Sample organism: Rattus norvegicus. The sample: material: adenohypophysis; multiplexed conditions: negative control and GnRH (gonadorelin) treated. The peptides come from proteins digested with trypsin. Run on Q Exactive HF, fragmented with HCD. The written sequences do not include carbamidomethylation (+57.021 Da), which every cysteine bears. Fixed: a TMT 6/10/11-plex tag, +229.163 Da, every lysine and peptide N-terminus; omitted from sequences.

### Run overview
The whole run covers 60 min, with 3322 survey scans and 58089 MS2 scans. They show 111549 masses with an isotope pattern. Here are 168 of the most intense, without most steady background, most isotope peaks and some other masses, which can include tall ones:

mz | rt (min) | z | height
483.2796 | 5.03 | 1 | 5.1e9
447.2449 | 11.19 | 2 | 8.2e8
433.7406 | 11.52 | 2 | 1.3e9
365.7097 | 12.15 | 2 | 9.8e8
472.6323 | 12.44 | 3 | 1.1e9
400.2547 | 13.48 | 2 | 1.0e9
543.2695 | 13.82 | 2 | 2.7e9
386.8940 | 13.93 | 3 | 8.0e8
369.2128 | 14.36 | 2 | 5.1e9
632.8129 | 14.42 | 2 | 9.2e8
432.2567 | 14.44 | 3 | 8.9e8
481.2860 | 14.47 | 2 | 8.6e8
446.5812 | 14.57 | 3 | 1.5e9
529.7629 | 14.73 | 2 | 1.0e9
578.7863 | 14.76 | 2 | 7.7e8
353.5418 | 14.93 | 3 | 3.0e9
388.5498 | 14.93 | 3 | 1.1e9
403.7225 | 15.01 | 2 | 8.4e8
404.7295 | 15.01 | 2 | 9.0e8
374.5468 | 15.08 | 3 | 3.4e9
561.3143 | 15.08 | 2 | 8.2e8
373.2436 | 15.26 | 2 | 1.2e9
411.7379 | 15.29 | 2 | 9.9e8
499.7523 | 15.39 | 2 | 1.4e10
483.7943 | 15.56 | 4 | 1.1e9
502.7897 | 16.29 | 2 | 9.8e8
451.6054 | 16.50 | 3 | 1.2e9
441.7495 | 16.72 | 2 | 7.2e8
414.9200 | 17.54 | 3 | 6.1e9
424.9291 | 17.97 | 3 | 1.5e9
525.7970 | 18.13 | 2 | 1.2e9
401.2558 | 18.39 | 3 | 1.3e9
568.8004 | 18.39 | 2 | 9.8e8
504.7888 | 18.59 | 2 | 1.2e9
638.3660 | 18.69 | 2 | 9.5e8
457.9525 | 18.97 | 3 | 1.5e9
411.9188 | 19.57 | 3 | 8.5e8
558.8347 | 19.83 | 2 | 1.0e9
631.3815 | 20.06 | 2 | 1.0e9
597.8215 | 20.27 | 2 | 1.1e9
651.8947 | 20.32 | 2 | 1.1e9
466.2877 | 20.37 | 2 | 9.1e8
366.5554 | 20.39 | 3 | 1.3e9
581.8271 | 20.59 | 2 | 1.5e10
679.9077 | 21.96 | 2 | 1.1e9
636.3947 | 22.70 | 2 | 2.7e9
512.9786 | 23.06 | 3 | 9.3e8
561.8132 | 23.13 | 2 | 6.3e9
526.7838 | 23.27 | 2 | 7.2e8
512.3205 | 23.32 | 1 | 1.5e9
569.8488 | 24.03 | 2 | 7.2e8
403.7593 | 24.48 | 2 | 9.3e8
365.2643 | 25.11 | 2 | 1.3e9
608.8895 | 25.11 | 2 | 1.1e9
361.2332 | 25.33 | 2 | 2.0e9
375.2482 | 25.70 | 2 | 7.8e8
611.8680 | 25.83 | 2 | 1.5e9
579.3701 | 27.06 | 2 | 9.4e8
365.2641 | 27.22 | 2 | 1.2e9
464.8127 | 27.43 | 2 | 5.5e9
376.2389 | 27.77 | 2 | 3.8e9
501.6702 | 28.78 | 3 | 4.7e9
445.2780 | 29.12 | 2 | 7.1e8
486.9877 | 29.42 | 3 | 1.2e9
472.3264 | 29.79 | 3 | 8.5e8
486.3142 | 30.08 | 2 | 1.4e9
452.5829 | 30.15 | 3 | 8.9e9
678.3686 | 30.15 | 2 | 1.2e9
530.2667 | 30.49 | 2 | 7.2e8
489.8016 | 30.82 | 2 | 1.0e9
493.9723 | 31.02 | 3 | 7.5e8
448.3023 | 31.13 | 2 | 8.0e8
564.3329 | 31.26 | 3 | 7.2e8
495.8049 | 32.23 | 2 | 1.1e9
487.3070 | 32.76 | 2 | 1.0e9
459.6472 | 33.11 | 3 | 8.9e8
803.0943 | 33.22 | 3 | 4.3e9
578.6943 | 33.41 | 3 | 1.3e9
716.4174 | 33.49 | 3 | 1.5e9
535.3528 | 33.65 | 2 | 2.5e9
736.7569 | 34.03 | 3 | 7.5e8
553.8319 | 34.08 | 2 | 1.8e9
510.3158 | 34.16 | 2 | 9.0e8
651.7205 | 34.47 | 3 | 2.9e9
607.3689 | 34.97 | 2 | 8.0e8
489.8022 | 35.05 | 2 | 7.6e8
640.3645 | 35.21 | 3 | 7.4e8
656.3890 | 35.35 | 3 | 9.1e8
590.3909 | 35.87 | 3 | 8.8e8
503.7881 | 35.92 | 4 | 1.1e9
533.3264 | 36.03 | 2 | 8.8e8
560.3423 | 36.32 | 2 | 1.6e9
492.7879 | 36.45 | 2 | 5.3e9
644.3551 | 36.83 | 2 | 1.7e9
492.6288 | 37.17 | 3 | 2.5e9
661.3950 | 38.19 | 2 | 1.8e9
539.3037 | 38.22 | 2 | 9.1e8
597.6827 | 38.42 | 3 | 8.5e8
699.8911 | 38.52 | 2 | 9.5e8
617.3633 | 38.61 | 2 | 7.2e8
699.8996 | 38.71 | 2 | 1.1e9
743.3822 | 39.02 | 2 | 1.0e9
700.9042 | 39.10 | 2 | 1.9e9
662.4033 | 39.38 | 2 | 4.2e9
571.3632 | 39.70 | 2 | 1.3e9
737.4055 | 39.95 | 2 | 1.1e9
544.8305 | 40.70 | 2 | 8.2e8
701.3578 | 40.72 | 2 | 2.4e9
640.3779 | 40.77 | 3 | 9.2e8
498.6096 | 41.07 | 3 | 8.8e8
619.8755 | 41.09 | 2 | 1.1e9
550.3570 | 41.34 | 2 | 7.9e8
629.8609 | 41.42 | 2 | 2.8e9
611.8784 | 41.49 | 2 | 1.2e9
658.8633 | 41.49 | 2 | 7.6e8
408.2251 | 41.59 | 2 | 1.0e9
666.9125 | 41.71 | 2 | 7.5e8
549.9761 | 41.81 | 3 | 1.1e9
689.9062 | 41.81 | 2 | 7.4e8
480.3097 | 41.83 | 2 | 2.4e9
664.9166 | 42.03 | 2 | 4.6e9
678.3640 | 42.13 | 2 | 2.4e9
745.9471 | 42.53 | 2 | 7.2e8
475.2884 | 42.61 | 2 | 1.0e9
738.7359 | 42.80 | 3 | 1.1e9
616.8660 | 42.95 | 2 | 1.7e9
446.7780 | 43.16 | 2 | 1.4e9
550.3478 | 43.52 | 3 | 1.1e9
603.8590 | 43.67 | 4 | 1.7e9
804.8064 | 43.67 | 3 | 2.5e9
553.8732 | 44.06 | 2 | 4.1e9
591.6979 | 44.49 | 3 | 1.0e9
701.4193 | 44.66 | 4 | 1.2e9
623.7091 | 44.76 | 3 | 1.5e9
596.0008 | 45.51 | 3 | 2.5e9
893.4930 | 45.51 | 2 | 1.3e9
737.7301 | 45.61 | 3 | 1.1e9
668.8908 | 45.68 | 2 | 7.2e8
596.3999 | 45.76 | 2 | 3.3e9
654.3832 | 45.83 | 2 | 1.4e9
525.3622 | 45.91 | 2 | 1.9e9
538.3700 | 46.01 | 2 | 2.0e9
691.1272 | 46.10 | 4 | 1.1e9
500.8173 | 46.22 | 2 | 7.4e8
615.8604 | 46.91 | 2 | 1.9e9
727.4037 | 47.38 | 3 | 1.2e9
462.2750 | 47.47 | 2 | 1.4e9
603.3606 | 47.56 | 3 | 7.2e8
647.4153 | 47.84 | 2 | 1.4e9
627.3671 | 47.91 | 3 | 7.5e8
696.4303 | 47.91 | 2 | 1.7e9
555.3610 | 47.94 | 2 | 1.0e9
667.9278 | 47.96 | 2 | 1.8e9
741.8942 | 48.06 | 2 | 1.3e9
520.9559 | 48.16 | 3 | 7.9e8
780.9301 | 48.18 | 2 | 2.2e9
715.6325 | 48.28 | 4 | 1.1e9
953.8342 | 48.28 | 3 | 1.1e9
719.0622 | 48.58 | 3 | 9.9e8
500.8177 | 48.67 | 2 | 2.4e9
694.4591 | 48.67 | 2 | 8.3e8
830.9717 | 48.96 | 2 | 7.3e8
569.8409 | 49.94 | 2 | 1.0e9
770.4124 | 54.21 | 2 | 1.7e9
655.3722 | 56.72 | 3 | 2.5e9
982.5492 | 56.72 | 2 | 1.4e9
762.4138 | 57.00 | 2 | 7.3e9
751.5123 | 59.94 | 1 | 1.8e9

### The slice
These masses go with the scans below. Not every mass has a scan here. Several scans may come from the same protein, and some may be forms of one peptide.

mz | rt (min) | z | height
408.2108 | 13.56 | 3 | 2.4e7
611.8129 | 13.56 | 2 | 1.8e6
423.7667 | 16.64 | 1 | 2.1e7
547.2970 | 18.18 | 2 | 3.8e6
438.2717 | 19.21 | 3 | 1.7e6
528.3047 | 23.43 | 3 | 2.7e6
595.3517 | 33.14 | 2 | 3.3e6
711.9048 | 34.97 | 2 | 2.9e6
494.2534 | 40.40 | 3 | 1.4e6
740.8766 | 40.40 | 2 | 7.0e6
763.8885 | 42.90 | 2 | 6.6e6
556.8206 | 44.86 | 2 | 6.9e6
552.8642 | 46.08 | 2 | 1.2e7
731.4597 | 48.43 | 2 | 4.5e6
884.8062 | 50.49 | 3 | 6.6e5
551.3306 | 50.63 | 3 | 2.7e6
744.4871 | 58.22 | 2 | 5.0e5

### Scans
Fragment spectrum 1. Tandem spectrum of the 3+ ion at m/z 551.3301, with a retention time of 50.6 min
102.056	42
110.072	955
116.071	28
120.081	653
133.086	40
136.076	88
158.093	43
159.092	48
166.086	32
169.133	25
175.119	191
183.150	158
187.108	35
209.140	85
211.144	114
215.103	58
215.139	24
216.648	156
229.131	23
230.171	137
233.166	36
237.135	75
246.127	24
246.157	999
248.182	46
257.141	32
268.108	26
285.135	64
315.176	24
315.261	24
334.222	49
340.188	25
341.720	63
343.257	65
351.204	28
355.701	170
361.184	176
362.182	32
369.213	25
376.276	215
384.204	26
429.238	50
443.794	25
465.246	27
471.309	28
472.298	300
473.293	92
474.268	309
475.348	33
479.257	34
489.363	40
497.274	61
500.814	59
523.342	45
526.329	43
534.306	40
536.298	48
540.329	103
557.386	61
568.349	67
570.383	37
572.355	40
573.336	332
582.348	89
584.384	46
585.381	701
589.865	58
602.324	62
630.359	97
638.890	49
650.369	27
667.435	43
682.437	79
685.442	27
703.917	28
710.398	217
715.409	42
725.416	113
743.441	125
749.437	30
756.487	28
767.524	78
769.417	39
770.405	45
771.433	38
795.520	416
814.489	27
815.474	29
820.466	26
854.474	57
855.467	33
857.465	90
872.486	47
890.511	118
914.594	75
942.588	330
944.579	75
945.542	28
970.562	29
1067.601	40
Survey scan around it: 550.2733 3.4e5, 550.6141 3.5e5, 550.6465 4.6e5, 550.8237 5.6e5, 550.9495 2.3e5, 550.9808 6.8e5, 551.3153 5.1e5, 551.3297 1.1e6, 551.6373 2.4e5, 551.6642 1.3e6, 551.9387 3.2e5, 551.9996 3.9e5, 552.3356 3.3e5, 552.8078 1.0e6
Likeliest peptide: IEIPLFHVLN(+0.98)AR [99%]
From: Ankyrin repeat domain 13a (Ankrd13a, A0A8I5ZL63)
Peak assignments:
- 102.06: E immonium
- 110.07: H immonium
- 120.08: F immonium
- 158.09: y1-NH3
- 175.12: y1
- 183.15: internal-IP-CO
- 209.14: internal-HV-CO
- 211.14: internal-IP
- 229.13: y2-NH3
- 230.17: whole tag
- 237.14: internal-HV
- 246.16: y2
- 257.14: internal-FH-CO
- 285.14: internal-FH
- 315.26: a1
- 340.19: internal-EIP
- 343.26: b1
- 355.70: y6 2+
- 361.18: y3
- 384.20: internal-FHV
- 429.24: y7 2+
- 465.25: internal-HVLN(+0.98)
- 472.30: b2
- 474.27: y4
- 534.31: y9 2+
- 540.33: b7 2+
- 557.39: a3
- 573.34: y5
- 585.38: b3
- 589.87: b8 2+
- 682.44: b4
- 703.92: b10 2+
- 710.40: y6
- 767.52: a5
- 795.52: b5
- 857.47: y7
- 914.59: a6
- 942.59: b6
- 1067.60: y9

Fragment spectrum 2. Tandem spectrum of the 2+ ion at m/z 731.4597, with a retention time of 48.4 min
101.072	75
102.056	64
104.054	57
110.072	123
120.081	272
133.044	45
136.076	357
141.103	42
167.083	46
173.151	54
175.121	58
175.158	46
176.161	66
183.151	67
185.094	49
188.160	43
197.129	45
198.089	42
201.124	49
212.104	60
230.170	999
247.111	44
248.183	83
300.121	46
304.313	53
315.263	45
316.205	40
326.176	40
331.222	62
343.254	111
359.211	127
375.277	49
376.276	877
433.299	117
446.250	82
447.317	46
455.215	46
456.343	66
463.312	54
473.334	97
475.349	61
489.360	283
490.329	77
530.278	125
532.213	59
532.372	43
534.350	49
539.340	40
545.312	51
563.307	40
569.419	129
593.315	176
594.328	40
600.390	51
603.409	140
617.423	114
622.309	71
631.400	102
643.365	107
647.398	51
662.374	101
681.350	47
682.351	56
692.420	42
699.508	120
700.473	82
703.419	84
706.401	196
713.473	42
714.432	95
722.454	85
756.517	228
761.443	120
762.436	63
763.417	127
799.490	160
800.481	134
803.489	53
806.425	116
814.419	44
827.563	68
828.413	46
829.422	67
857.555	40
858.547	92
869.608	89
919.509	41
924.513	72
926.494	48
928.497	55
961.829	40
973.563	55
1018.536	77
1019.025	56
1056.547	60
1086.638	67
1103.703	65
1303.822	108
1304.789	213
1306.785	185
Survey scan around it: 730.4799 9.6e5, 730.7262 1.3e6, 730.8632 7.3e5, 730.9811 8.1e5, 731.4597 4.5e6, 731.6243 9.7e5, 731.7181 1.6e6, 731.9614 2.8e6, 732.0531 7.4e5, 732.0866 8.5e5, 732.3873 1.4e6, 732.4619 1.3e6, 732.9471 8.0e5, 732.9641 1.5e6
Likeliest peptide: ESFLGPILK [99%]
From: NOC2-like nucleolar associated transcriptional repressor (Noc2l, E9PTF3)
Peak assignments:
- 102.06: E immonium
- 120.08: F immonium
- 230.17: whole tag
- 331.22: a1
- 359.21: b1
- 376.28: y1
- 446.25: b2
- 489.36: y2
- 593.32: b3
- 699.51: y4
- 706.40: b4
- 722.45: p-H2O 2+
- 756.52: y5
- 763.42: b5
- 869.61: y6
- 973.56: b7
- 1086.64: b8
- 1103.70: y8
Probable second peptide in the scan: GFEVVYM(+15.99)TEPIDEYCVQQLK, charge 4, m/z 731.37; its peaks: b3 563.31, y3 617.42, b4 662.37, b5 761.44

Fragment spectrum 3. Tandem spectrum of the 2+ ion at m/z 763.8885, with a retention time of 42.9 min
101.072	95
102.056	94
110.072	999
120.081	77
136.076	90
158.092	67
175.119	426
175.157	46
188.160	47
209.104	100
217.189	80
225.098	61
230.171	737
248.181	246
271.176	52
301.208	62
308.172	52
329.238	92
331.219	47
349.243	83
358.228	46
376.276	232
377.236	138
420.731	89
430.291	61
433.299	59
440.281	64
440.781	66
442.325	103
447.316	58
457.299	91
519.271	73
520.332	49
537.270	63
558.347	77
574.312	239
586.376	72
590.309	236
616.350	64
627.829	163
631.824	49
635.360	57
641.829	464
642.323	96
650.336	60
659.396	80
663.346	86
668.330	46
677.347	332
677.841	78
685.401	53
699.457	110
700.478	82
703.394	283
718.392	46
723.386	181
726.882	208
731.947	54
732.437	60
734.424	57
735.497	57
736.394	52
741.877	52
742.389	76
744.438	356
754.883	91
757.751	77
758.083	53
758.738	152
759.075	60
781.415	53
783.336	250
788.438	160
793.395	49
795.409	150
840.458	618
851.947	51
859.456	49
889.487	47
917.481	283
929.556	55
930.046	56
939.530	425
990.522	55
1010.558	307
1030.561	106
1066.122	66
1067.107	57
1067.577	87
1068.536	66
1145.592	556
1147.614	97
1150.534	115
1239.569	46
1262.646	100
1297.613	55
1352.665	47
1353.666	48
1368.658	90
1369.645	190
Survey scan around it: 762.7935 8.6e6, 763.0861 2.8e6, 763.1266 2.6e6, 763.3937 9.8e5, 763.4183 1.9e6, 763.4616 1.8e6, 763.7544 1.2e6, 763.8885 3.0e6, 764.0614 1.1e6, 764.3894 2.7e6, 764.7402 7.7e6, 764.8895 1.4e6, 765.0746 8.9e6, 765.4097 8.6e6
Likeliest peptide: FCMDGVQTALR [90%]
From: Conserved oligomeric Golgi complex subunit 4 (Cog4, A6IZ72)
Peak assignments:
- 101.07: Q immonium
- 120.08: F immonium
- 158.09: y1-NH3
- 175.12: y1
- 230.17: whole tag
- 271.18: y2-NH3
- 349.24: a1
- 377.24: b1
- 537.27: b2
- 744.44: y7
- 754.88: p-H2O 2+
- 783.34: b4
- 859.46: y8
- 1150.53: y10
- 1239.57: b9
- 1352.67: b10
- 1353.67: b10 iso1
Probable second peptide in the scan: AGVTTEEIDHAVHLACIAR, charge 3, m/z 764.74; its peaks: b2 358.23, b3 457.30, y4 519.27, b4 558.35, y5 590.31, b5 659.40, y6 703.39, b6 788.44, b7 917.48, y9 1010.56, b8 1030.56, b9 1145.59, y10 1147.61, y11 1262.65

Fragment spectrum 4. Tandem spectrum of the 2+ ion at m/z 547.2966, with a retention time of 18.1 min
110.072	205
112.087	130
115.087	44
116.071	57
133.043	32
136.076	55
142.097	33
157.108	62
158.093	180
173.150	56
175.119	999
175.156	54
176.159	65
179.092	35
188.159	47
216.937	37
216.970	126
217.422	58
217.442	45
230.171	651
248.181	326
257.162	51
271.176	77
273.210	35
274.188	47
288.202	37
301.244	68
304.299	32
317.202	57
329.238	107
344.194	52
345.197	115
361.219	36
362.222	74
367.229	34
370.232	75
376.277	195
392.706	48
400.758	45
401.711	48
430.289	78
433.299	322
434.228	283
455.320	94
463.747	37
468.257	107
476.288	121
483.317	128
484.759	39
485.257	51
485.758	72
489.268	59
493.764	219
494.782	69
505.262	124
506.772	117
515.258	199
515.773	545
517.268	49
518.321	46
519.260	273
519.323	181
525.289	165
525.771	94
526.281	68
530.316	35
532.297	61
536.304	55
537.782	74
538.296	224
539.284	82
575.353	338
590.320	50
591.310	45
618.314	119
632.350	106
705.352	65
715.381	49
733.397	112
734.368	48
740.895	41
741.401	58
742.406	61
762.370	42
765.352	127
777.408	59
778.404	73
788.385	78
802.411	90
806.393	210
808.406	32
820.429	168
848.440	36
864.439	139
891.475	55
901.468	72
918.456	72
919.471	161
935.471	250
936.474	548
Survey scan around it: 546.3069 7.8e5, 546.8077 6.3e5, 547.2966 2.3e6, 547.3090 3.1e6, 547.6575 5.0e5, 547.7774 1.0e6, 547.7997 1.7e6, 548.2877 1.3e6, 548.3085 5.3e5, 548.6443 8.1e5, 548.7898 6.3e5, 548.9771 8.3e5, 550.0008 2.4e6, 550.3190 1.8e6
Likeliest peptide: VCESTLR [98%]
From: B-related factor 1 (Brf1, A6KBX3)
Peak assignments:
- 112.09: R-NH3 immonium
- 133.04: C(cam) immonium
- 157.11: y1-H2O
- 158.09: y1-NH3
- 175.12: y1
- 230.17: whole tag
- 271.18: y2-NH3
- 288.20: y2
- 301.24: a1
- 329.24: b1
- 476.29: y4
- 489.27: b2
- 538.30: p-H2O 2+
- 590.32: a3
- 618.31: b3
- 705.35: b4
- 765.35: y6
- 788.39: b5-H2O
- 806.39: b5
- 891.48: a6
- 901.47: b6-H2O
- 919.47: b6
Probable second peptide in the scan: SSDLTSVR, charge 2, m/z 547.31; its peaks: y2 274.19, y3 361.22, b3 519.26, y5 575.35, b5 733.40, y7 777.41, b6 820.43

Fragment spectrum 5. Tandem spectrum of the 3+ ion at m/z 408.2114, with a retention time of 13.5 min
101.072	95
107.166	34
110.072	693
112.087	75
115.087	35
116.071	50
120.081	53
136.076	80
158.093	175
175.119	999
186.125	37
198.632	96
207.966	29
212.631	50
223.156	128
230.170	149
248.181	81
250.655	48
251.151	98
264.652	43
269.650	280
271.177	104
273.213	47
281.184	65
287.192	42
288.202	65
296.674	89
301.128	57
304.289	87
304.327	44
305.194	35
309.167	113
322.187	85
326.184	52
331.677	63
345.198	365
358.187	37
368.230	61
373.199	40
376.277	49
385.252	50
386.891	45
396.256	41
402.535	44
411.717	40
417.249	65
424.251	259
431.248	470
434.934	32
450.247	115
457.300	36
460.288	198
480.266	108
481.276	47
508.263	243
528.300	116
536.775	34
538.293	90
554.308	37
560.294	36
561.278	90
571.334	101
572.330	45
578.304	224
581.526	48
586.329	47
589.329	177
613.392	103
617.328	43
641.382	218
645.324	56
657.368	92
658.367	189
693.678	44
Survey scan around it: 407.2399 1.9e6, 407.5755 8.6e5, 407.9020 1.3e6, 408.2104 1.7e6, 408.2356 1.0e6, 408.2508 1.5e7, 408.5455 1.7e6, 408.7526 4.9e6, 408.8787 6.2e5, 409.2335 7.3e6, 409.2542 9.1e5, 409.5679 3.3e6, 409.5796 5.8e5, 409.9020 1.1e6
Likeliest peptide: DYHQQFR [99%]
From: Conserved oligomeric Golgi complex subunit 4 (Cog4, A6IZ72)
Peak assignments:
- 101.07: Q immonium
- 110.07: H immonium
- 112.09: R-NH3 immonium
- 120.08: F immonium
- 136.08: Y immonium
- 158.09: y1-NH3
- 175.12: y1
- 230.17: whole tag
- 301.13: internal-YH
- 322.19: y2
- 345.20: b1
- 358.19: y5 2+
- 402.54: p-NH3 3+
- 450.25: y3
- 480.27: a2
- 508.26: b2
- 560.29: y4-H2O
- 561.28: y4-NH3
- 578.30: y4
- 617.33: a3
- 645.32: b3

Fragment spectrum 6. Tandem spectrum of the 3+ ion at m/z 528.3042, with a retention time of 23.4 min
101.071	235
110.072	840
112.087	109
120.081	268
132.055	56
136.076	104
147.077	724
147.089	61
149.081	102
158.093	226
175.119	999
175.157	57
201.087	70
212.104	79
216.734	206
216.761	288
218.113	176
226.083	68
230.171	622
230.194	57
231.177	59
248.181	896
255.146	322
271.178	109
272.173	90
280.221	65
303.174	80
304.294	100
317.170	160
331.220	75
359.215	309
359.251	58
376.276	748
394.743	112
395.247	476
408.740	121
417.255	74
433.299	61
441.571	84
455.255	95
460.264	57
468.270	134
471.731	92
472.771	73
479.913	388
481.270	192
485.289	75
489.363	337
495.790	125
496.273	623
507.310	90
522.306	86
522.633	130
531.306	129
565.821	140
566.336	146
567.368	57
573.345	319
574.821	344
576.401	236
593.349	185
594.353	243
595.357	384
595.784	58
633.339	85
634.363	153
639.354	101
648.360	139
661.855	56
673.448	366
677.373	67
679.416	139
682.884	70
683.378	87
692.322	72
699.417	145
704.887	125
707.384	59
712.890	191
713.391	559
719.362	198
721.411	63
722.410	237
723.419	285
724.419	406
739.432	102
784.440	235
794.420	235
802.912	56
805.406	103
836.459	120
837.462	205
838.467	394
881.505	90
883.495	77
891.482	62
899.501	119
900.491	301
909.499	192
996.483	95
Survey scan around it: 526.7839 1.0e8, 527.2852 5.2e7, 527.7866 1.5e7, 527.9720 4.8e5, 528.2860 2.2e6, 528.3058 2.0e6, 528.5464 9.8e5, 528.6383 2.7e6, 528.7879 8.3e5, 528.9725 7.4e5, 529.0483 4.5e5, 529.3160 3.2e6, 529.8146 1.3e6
Likeliest peptide: KSDSNASFLR [99%]
From: Ankyrin 2 (Ank2, A0A0G2KAS9)
Peak assignments:
- 112.09: R-NH3 immonium
- 120.08: F immonium
- 158.09: y1-NH3
- 175.12: y1
- 230.17: whole tag
- 271.18: y2-NH3
- 395.25: b3 2+
- 495.79: b5 2+
- 522.31: y4
- 522.63: p-NH3 3+
- 531.31: b6 2+
- 565.82: b7-H2O 2+
- 574.82: b7 2+
- 593.35: y5
- 639.35: b8-H2O 2+
- 648.36: b8 2+
- 704.89: b9 2+
- 707.38: y6
- 794.42: y7
- 996.48: y9

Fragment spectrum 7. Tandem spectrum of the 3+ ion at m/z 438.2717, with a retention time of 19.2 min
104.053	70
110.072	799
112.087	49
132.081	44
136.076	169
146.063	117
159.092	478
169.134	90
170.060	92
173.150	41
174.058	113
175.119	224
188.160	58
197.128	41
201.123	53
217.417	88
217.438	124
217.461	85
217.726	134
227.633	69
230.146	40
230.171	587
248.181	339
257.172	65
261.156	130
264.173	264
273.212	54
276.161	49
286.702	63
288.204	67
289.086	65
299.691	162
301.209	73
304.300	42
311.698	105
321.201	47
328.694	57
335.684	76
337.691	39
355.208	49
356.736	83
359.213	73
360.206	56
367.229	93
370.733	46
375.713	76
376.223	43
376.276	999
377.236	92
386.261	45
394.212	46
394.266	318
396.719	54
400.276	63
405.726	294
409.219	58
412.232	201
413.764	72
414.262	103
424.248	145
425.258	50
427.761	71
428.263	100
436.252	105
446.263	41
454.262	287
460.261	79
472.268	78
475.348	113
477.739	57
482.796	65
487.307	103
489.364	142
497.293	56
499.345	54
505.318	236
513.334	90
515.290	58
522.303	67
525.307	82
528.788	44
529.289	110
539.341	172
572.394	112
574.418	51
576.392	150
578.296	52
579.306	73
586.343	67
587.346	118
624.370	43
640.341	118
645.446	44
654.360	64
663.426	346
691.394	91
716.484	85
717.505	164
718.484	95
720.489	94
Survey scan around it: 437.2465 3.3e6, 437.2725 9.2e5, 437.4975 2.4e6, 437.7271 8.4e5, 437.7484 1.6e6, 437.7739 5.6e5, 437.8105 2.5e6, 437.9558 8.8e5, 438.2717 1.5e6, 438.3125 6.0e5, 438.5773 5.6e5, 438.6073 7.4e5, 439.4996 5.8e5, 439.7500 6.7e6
Likeliest peptide: HSPVSSIK [99%]
From: Ankyrin 2 (Ank2, A0A0G2KAS9)
Peak assignments:
- 110.07: H immonium
- 227.63: b2 2+
- 230.17: whole tag
- 276.16: b3 2+
- 360.21: b5-H2O 2+
- 367.23: b1
- 376.28: y1
- 436.25: b2-H2O
- 454.26: b2
- 460.26: b7-H2O 2+
- 489.36: y2
- 576.39: y3
- 663.43: y4

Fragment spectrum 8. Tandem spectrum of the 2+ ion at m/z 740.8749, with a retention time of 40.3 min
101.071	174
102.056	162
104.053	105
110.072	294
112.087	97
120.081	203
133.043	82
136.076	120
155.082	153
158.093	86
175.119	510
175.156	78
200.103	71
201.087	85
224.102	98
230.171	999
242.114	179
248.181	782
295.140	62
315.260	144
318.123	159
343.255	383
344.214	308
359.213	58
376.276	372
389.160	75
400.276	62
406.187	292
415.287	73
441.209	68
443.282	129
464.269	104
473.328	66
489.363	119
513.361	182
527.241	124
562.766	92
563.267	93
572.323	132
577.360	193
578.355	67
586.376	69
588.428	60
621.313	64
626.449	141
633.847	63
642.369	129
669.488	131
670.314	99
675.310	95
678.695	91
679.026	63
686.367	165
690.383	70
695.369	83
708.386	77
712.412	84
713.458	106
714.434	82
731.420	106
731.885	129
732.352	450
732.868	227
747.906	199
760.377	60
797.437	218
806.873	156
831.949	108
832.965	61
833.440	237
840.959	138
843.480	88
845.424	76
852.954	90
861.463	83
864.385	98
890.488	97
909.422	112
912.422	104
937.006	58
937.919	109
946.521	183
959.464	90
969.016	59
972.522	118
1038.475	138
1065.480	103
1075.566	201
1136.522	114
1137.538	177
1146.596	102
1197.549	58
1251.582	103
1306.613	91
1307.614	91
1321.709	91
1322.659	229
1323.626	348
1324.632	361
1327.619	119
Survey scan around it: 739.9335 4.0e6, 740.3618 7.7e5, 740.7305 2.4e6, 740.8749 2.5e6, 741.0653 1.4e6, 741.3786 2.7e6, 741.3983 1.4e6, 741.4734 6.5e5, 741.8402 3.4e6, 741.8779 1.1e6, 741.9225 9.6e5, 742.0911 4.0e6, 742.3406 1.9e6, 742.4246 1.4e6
Likeliest peptide: NVENFLEACR [99%]
From: Leucine rich repeats and calponin homology domain containing 4 (Sap25, A0A8I6AJ79)
Peak assignments:
- 102.06: E immonium
- 112.09: R-NH3 immonium
- 120.08: F immonium
- 133.04: C(cam) immonium
- 158.09: y1-NH3
- 175.12: y1
- 230.17: whole tag
- 318.12: y2-NH3
- 344.21: b1
- 389.16: y3-NH3
- 406.19: y3
- 415.29: a2
- 443.28: b2
- 572.32: b3
- 686.37: b4
- 732.35: p-NH3 2+
- 833.44: b5
- 909.42: y7
- 946.52: b6
- 1038.48: y8
- 1075.57: b7
- 1137.54: y9
- 1146.60: b8
- 1306.61: b9
- 1307.61: b9 iso1

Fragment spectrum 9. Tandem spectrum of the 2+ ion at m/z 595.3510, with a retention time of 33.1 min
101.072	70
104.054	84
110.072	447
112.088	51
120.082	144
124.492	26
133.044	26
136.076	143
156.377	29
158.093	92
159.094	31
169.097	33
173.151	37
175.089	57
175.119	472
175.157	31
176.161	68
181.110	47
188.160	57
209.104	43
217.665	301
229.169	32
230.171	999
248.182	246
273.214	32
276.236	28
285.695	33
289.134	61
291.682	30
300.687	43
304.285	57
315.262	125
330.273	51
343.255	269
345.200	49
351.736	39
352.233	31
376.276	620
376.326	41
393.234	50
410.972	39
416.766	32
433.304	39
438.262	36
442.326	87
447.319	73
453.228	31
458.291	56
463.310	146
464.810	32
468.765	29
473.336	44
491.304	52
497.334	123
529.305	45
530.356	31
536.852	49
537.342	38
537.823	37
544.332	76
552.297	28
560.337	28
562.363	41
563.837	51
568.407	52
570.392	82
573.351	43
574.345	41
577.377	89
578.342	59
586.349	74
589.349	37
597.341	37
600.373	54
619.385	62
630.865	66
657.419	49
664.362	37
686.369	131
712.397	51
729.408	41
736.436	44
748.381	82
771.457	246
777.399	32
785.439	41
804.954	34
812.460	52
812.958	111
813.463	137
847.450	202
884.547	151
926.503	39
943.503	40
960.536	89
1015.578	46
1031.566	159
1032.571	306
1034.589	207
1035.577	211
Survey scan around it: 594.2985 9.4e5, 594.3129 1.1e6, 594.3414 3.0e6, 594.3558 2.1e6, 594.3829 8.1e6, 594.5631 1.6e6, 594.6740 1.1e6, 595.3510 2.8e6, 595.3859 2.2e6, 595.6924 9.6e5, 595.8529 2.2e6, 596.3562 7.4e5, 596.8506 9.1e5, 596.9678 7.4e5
Likeliest peptide: LVQSNLMR [99%]
From: Conserved oligomeric Golgi complex subunit 4 (Cog4, A6IZ72)
Peak assignments:
- 101.07: Q immonium
- 104.05: M immonium
- 112.09: R-NH3 immonium
- 158.09: y1-NH3
- 175.12: y1
- 230.17: whole tag
- 289.13: y2-NH3
- 315.26: a1
- 343.26: b1
- 442.33: b2
- 570.39: b3
- 586.35: p-H2O 2+
- 657.42: b4
- 748.38: y6
- 771.46: b5
- 847.45: y7
- 884.55: b6
- 1015.58: b7

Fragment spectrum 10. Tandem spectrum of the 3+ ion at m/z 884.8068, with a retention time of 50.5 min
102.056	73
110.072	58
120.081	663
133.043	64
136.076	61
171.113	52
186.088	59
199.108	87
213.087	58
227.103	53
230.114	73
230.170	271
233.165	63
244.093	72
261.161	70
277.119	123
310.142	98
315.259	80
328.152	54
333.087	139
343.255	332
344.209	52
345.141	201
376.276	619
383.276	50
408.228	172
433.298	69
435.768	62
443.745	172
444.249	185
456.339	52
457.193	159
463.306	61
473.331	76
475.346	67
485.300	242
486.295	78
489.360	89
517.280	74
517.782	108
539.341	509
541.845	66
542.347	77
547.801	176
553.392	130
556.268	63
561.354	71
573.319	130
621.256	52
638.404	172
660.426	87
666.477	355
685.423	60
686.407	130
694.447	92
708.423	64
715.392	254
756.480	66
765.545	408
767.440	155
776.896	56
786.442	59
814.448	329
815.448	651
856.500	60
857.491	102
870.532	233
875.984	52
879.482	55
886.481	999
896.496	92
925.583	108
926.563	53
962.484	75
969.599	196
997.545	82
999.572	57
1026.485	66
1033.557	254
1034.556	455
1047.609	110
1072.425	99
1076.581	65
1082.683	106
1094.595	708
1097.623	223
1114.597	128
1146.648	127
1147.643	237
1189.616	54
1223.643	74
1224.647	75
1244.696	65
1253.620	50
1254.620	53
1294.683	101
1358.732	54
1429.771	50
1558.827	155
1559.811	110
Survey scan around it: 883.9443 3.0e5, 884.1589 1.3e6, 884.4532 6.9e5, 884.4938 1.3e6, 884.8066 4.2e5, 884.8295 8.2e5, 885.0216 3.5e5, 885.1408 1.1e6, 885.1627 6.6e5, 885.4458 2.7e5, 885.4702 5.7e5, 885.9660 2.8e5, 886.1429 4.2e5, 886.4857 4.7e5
Likeliest peptide: IPLIVCGDFNAEPTEEVYK [99%]
From: Nocturnin (Noct, Q9ET55)
Peak assignments:
- 102.06: E immonium
- 120.08: F immonium
- 133.04: C(cam) immonium
- 136.08: Y immonium
- 230.17: whole tag
- 310.14: internal-EPT-H2O
- 315.26: a1
- 328.15: internal-EPT
- 333.09: internal-CGD
- 343.26: b1
- 376.28: y1
- 457.19: internal-EPTE
- 539.34: y2
- 547.80: y7 2+
- 553.39: b3
- 638.40: y3
- 666.48: b4
- 765.55: b5
- 896.50: y5
- 925.58: b6
- 997.55: y6
- 1076.58: y7-H2O
- 1094.60: y7
- 1097.62: b8
- 1223.64: y8
- 1224.65: y8 iso1
- 1244.70: b9
- 1294.68: y9
- 1358.73: b10
- 1429.77: b11
- 1558.83: b12
Probable second peptide in the scan: ILATGANVILTTGGIDDM(+15.99)CLK, charge 3, m/z 884.16; its peaks: b2 456.34, y2 489.36, b6 756.48, b7 870.53, b8 969.60, y6 1026.49, b9 1082.68

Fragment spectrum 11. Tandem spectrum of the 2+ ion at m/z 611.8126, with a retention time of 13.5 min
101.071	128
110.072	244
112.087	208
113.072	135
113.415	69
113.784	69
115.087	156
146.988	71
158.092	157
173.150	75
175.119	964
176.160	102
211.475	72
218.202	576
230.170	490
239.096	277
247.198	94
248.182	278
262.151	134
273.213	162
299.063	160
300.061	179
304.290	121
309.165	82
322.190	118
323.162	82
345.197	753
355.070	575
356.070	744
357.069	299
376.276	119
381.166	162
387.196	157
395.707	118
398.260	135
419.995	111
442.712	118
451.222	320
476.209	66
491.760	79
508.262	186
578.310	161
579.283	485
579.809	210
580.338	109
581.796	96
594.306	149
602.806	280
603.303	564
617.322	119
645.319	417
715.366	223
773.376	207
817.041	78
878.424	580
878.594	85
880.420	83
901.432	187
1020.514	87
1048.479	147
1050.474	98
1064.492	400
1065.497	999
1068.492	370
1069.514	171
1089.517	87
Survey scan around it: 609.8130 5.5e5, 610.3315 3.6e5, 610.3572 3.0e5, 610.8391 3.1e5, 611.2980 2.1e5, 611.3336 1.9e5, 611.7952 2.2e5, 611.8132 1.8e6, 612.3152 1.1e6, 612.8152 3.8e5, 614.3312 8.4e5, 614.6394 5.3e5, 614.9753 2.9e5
The same neutral mass as scan 5, in a different charge state and at about the same time. Shared peaks include that scan's b1, b2, b3, y1, y2 and y4.
Likeliest peptide: DYHQQFR [99%]
From: Conserved oligomeric Golgi complex subunit 4 (Cog4, A6IZ72)
Peak assignments:
- 101.07: Q immonium
- 110.07: H immonium
- 112.09: R-NH3 immonium
- 158.09: y1-NH3
- 175.12: y1
- 230.17: whole tag
- 322.19: y2
- 345.20: b1
- 387.20: b4 2+
- 442.71: b5-NH3 2+
- 451.22: b5 2+
- 508.26: b2
- 578.31: y4
- 602.81: p-H2O 2+
- 603.30: p-NH3 2+
- 617.32: a3
- 645.32: b3
- 715.37: y5
- 773.38: b4
- 878.42: y6
- 901.43: b5

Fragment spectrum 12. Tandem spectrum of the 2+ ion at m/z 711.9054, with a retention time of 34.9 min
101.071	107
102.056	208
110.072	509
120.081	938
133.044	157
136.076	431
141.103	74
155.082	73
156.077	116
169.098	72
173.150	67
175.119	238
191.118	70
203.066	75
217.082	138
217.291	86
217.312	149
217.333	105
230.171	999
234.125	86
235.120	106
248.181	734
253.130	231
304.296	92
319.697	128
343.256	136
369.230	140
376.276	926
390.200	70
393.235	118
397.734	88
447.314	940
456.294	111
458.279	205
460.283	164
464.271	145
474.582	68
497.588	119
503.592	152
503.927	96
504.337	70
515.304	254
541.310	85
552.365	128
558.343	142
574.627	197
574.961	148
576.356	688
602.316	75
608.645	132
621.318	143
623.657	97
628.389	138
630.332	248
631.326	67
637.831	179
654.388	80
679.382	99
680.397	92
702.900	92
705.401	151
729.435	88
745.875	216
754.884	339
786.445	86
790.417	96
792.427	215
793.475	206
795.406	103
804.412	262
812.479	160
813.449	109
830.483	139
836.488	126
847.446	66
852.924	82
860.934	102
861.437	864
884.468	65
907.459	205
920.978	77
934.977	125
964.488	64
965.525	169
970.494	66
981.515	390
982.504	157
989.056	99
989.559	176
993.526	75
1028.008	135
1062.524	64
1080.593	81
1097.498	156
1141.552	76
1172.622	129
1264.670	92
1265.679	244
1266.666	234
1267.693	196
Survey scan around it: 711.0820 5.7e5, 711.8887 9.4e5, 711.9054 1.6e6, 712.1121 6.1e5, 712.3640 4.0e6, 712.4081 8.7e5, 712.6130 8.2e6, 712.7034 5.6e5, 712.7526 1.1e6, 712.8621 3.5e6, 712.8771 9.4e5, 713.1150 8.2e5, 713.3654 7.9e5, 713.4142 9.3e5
Likeliest peptide: LDGDAAFQK [98%]
From: Ankyrin 2 (Ank2, A0A0G2KAS9)
Peak assignments:
- 101.07: Q immonium
- 120.08: F immonium
- 230.17: whole tag
- 343.26: b1
- 376.28: y1
- 458.28: b2
- 504.34: y2
- 515.30: b3
- 630.33: b4
- 702.90: p-H2O 2+
- 793.48: y5
- 965.53: y7
Probable second peptide in the scan: GEVITTYCPANNEPIAR, charge 3, m/z 712.03; its peaks: y1 175.12, y4 456.29, b4 628.39, b5 729.44, b6 830.48, y9 981.52

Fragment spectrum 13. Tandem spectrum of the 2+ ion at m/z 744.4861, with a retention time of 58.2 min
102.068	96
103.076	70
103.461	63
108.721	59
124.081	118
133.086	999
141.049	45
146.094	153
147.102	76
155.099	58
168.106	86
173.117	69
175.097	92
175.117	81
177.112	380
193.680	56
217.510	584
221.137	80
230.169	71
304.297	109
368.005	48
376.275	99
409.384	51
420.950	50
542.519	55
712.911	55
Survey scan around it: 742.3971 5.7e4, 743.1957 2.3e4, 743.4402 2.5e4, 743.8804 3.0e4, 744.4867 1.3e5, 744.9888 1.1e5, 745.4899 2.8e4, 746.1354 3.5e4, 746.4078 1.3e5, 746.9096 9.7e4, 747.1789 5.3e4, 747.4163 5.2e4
Likeliest peptide: no reliable match

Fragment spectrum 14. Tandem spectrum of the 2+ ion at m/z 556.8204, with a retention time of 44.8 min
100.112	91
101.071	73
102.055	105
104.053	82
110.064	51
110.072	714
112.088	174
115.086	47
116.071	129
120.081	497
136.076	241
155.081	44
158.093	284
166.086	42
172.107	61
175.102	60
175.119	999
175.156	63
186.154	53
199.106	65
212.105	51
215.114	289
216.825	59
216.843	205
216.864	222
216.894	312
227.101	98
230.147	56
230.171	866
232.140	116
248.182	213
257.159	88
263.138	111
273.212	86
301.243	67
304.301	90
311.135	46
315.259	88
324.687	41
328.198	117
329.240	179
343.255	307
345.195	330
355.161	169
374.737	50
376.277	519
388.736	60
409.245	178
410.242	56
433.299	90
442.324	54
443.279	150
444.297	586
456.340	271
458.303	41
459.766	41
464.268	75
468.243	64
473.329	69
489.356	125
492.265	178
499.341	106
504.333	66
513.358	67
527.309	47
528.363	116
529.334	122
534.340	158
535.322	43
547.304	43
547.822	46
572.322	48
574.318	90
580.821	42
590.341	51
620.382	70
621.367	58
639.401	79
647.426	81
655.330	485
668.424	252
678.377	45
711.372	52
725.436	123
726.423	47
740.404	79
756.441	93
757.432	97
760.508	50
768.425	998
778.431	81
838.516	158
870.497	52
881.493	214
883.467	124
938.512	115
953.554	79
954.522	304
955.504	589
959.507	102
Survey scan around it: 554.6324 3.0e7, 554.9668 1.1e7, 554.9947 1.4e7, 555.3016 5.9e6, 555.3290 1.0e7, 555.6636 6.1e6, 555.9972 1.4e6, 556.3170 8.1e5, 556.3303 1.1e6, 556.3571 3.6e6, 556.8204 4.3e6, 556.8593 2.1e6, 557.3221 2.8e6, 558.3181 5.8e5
Likeliest peptide: DFYLLGR [95%]
From: Gamma-tubulin complex component (Tubgcp4, A6HPM6)
Peak assignments:
- 112.09: R-NH3 immonium
- 120.08: F immonium
- 136.08: Y immonium
- 158.09: y1-NH3
- 175.12: y1
- 215.11: y2-NH3
- 230.17: whole tag
- 232.14: y2
- 328.20: y3-NH3
- 345.20: b1
- 458.30: y4
- 464.27: a2
- 492.27: b2
- 547.82: p-H2O 2+
- 621.37: y5
- 655.33: b3
- 768.43: b4
- 881.49: b5
- 938.51: b6

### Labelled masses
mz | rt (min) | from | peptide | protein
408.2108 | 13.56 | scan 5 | DYHQQFR | Cog4
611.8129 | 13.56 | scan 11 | DYHQQFR | Cog4
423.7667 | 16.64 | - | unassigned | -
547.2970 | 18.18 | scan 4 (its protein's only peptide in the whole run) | VCESTLR | Brf1 (rests on one peptide)
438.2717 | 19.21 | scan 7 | HSPVSSIK | Ank2
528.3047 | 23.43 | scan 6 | KSDSNASFLR | Ank2
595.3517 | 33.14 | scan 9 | LVQSNLMR | Cog4
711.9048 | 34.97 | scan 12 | LDGDAAFQK | Ank2
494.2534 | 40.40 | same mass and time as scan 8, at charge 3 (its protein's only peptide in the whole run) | NVENFLEACR | Sap25 (rests on one peptide)
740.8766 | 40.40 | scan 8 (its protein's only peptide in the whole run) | NVENFLEACR | Sap25 (rests on one peptide)
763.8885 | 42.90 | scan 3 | FCMDGVQTALR | Cog4
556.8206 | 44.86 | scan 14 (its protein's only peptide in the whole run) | DFYLLGR | Tubgcp4 (rests on one peptide)
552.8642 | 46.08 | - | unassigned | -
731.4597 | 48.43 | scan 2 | ESFLGPILK | Noc2l
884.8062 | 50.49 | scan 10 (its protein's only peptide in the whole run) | IPLIVCGDFNAEPTEEVYK | Noct (rests on one peptide)
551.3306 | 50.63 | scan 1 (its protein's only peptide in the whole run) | IEIPLFHVLN(+0.98)AR | Ankrd13a (rests on one peptide)
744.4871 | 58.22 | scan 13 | unassigned | -

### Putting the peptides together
- Scans 3, 5, 9 and 11: 3 peptides of Conserved oligomeric Golgi complex subunit 4 (Cog4, A6IZ72). These scans cover residues 137-147 and 326-340 of its 785 residues.
- Scans 6, 7 and 12: 3 peptides of Ankyrin 2 (Ank2, A0A0G2KAS9). These scans cover residues 43-52, 1898-1905 and 3857-3865 of its 4013 residues.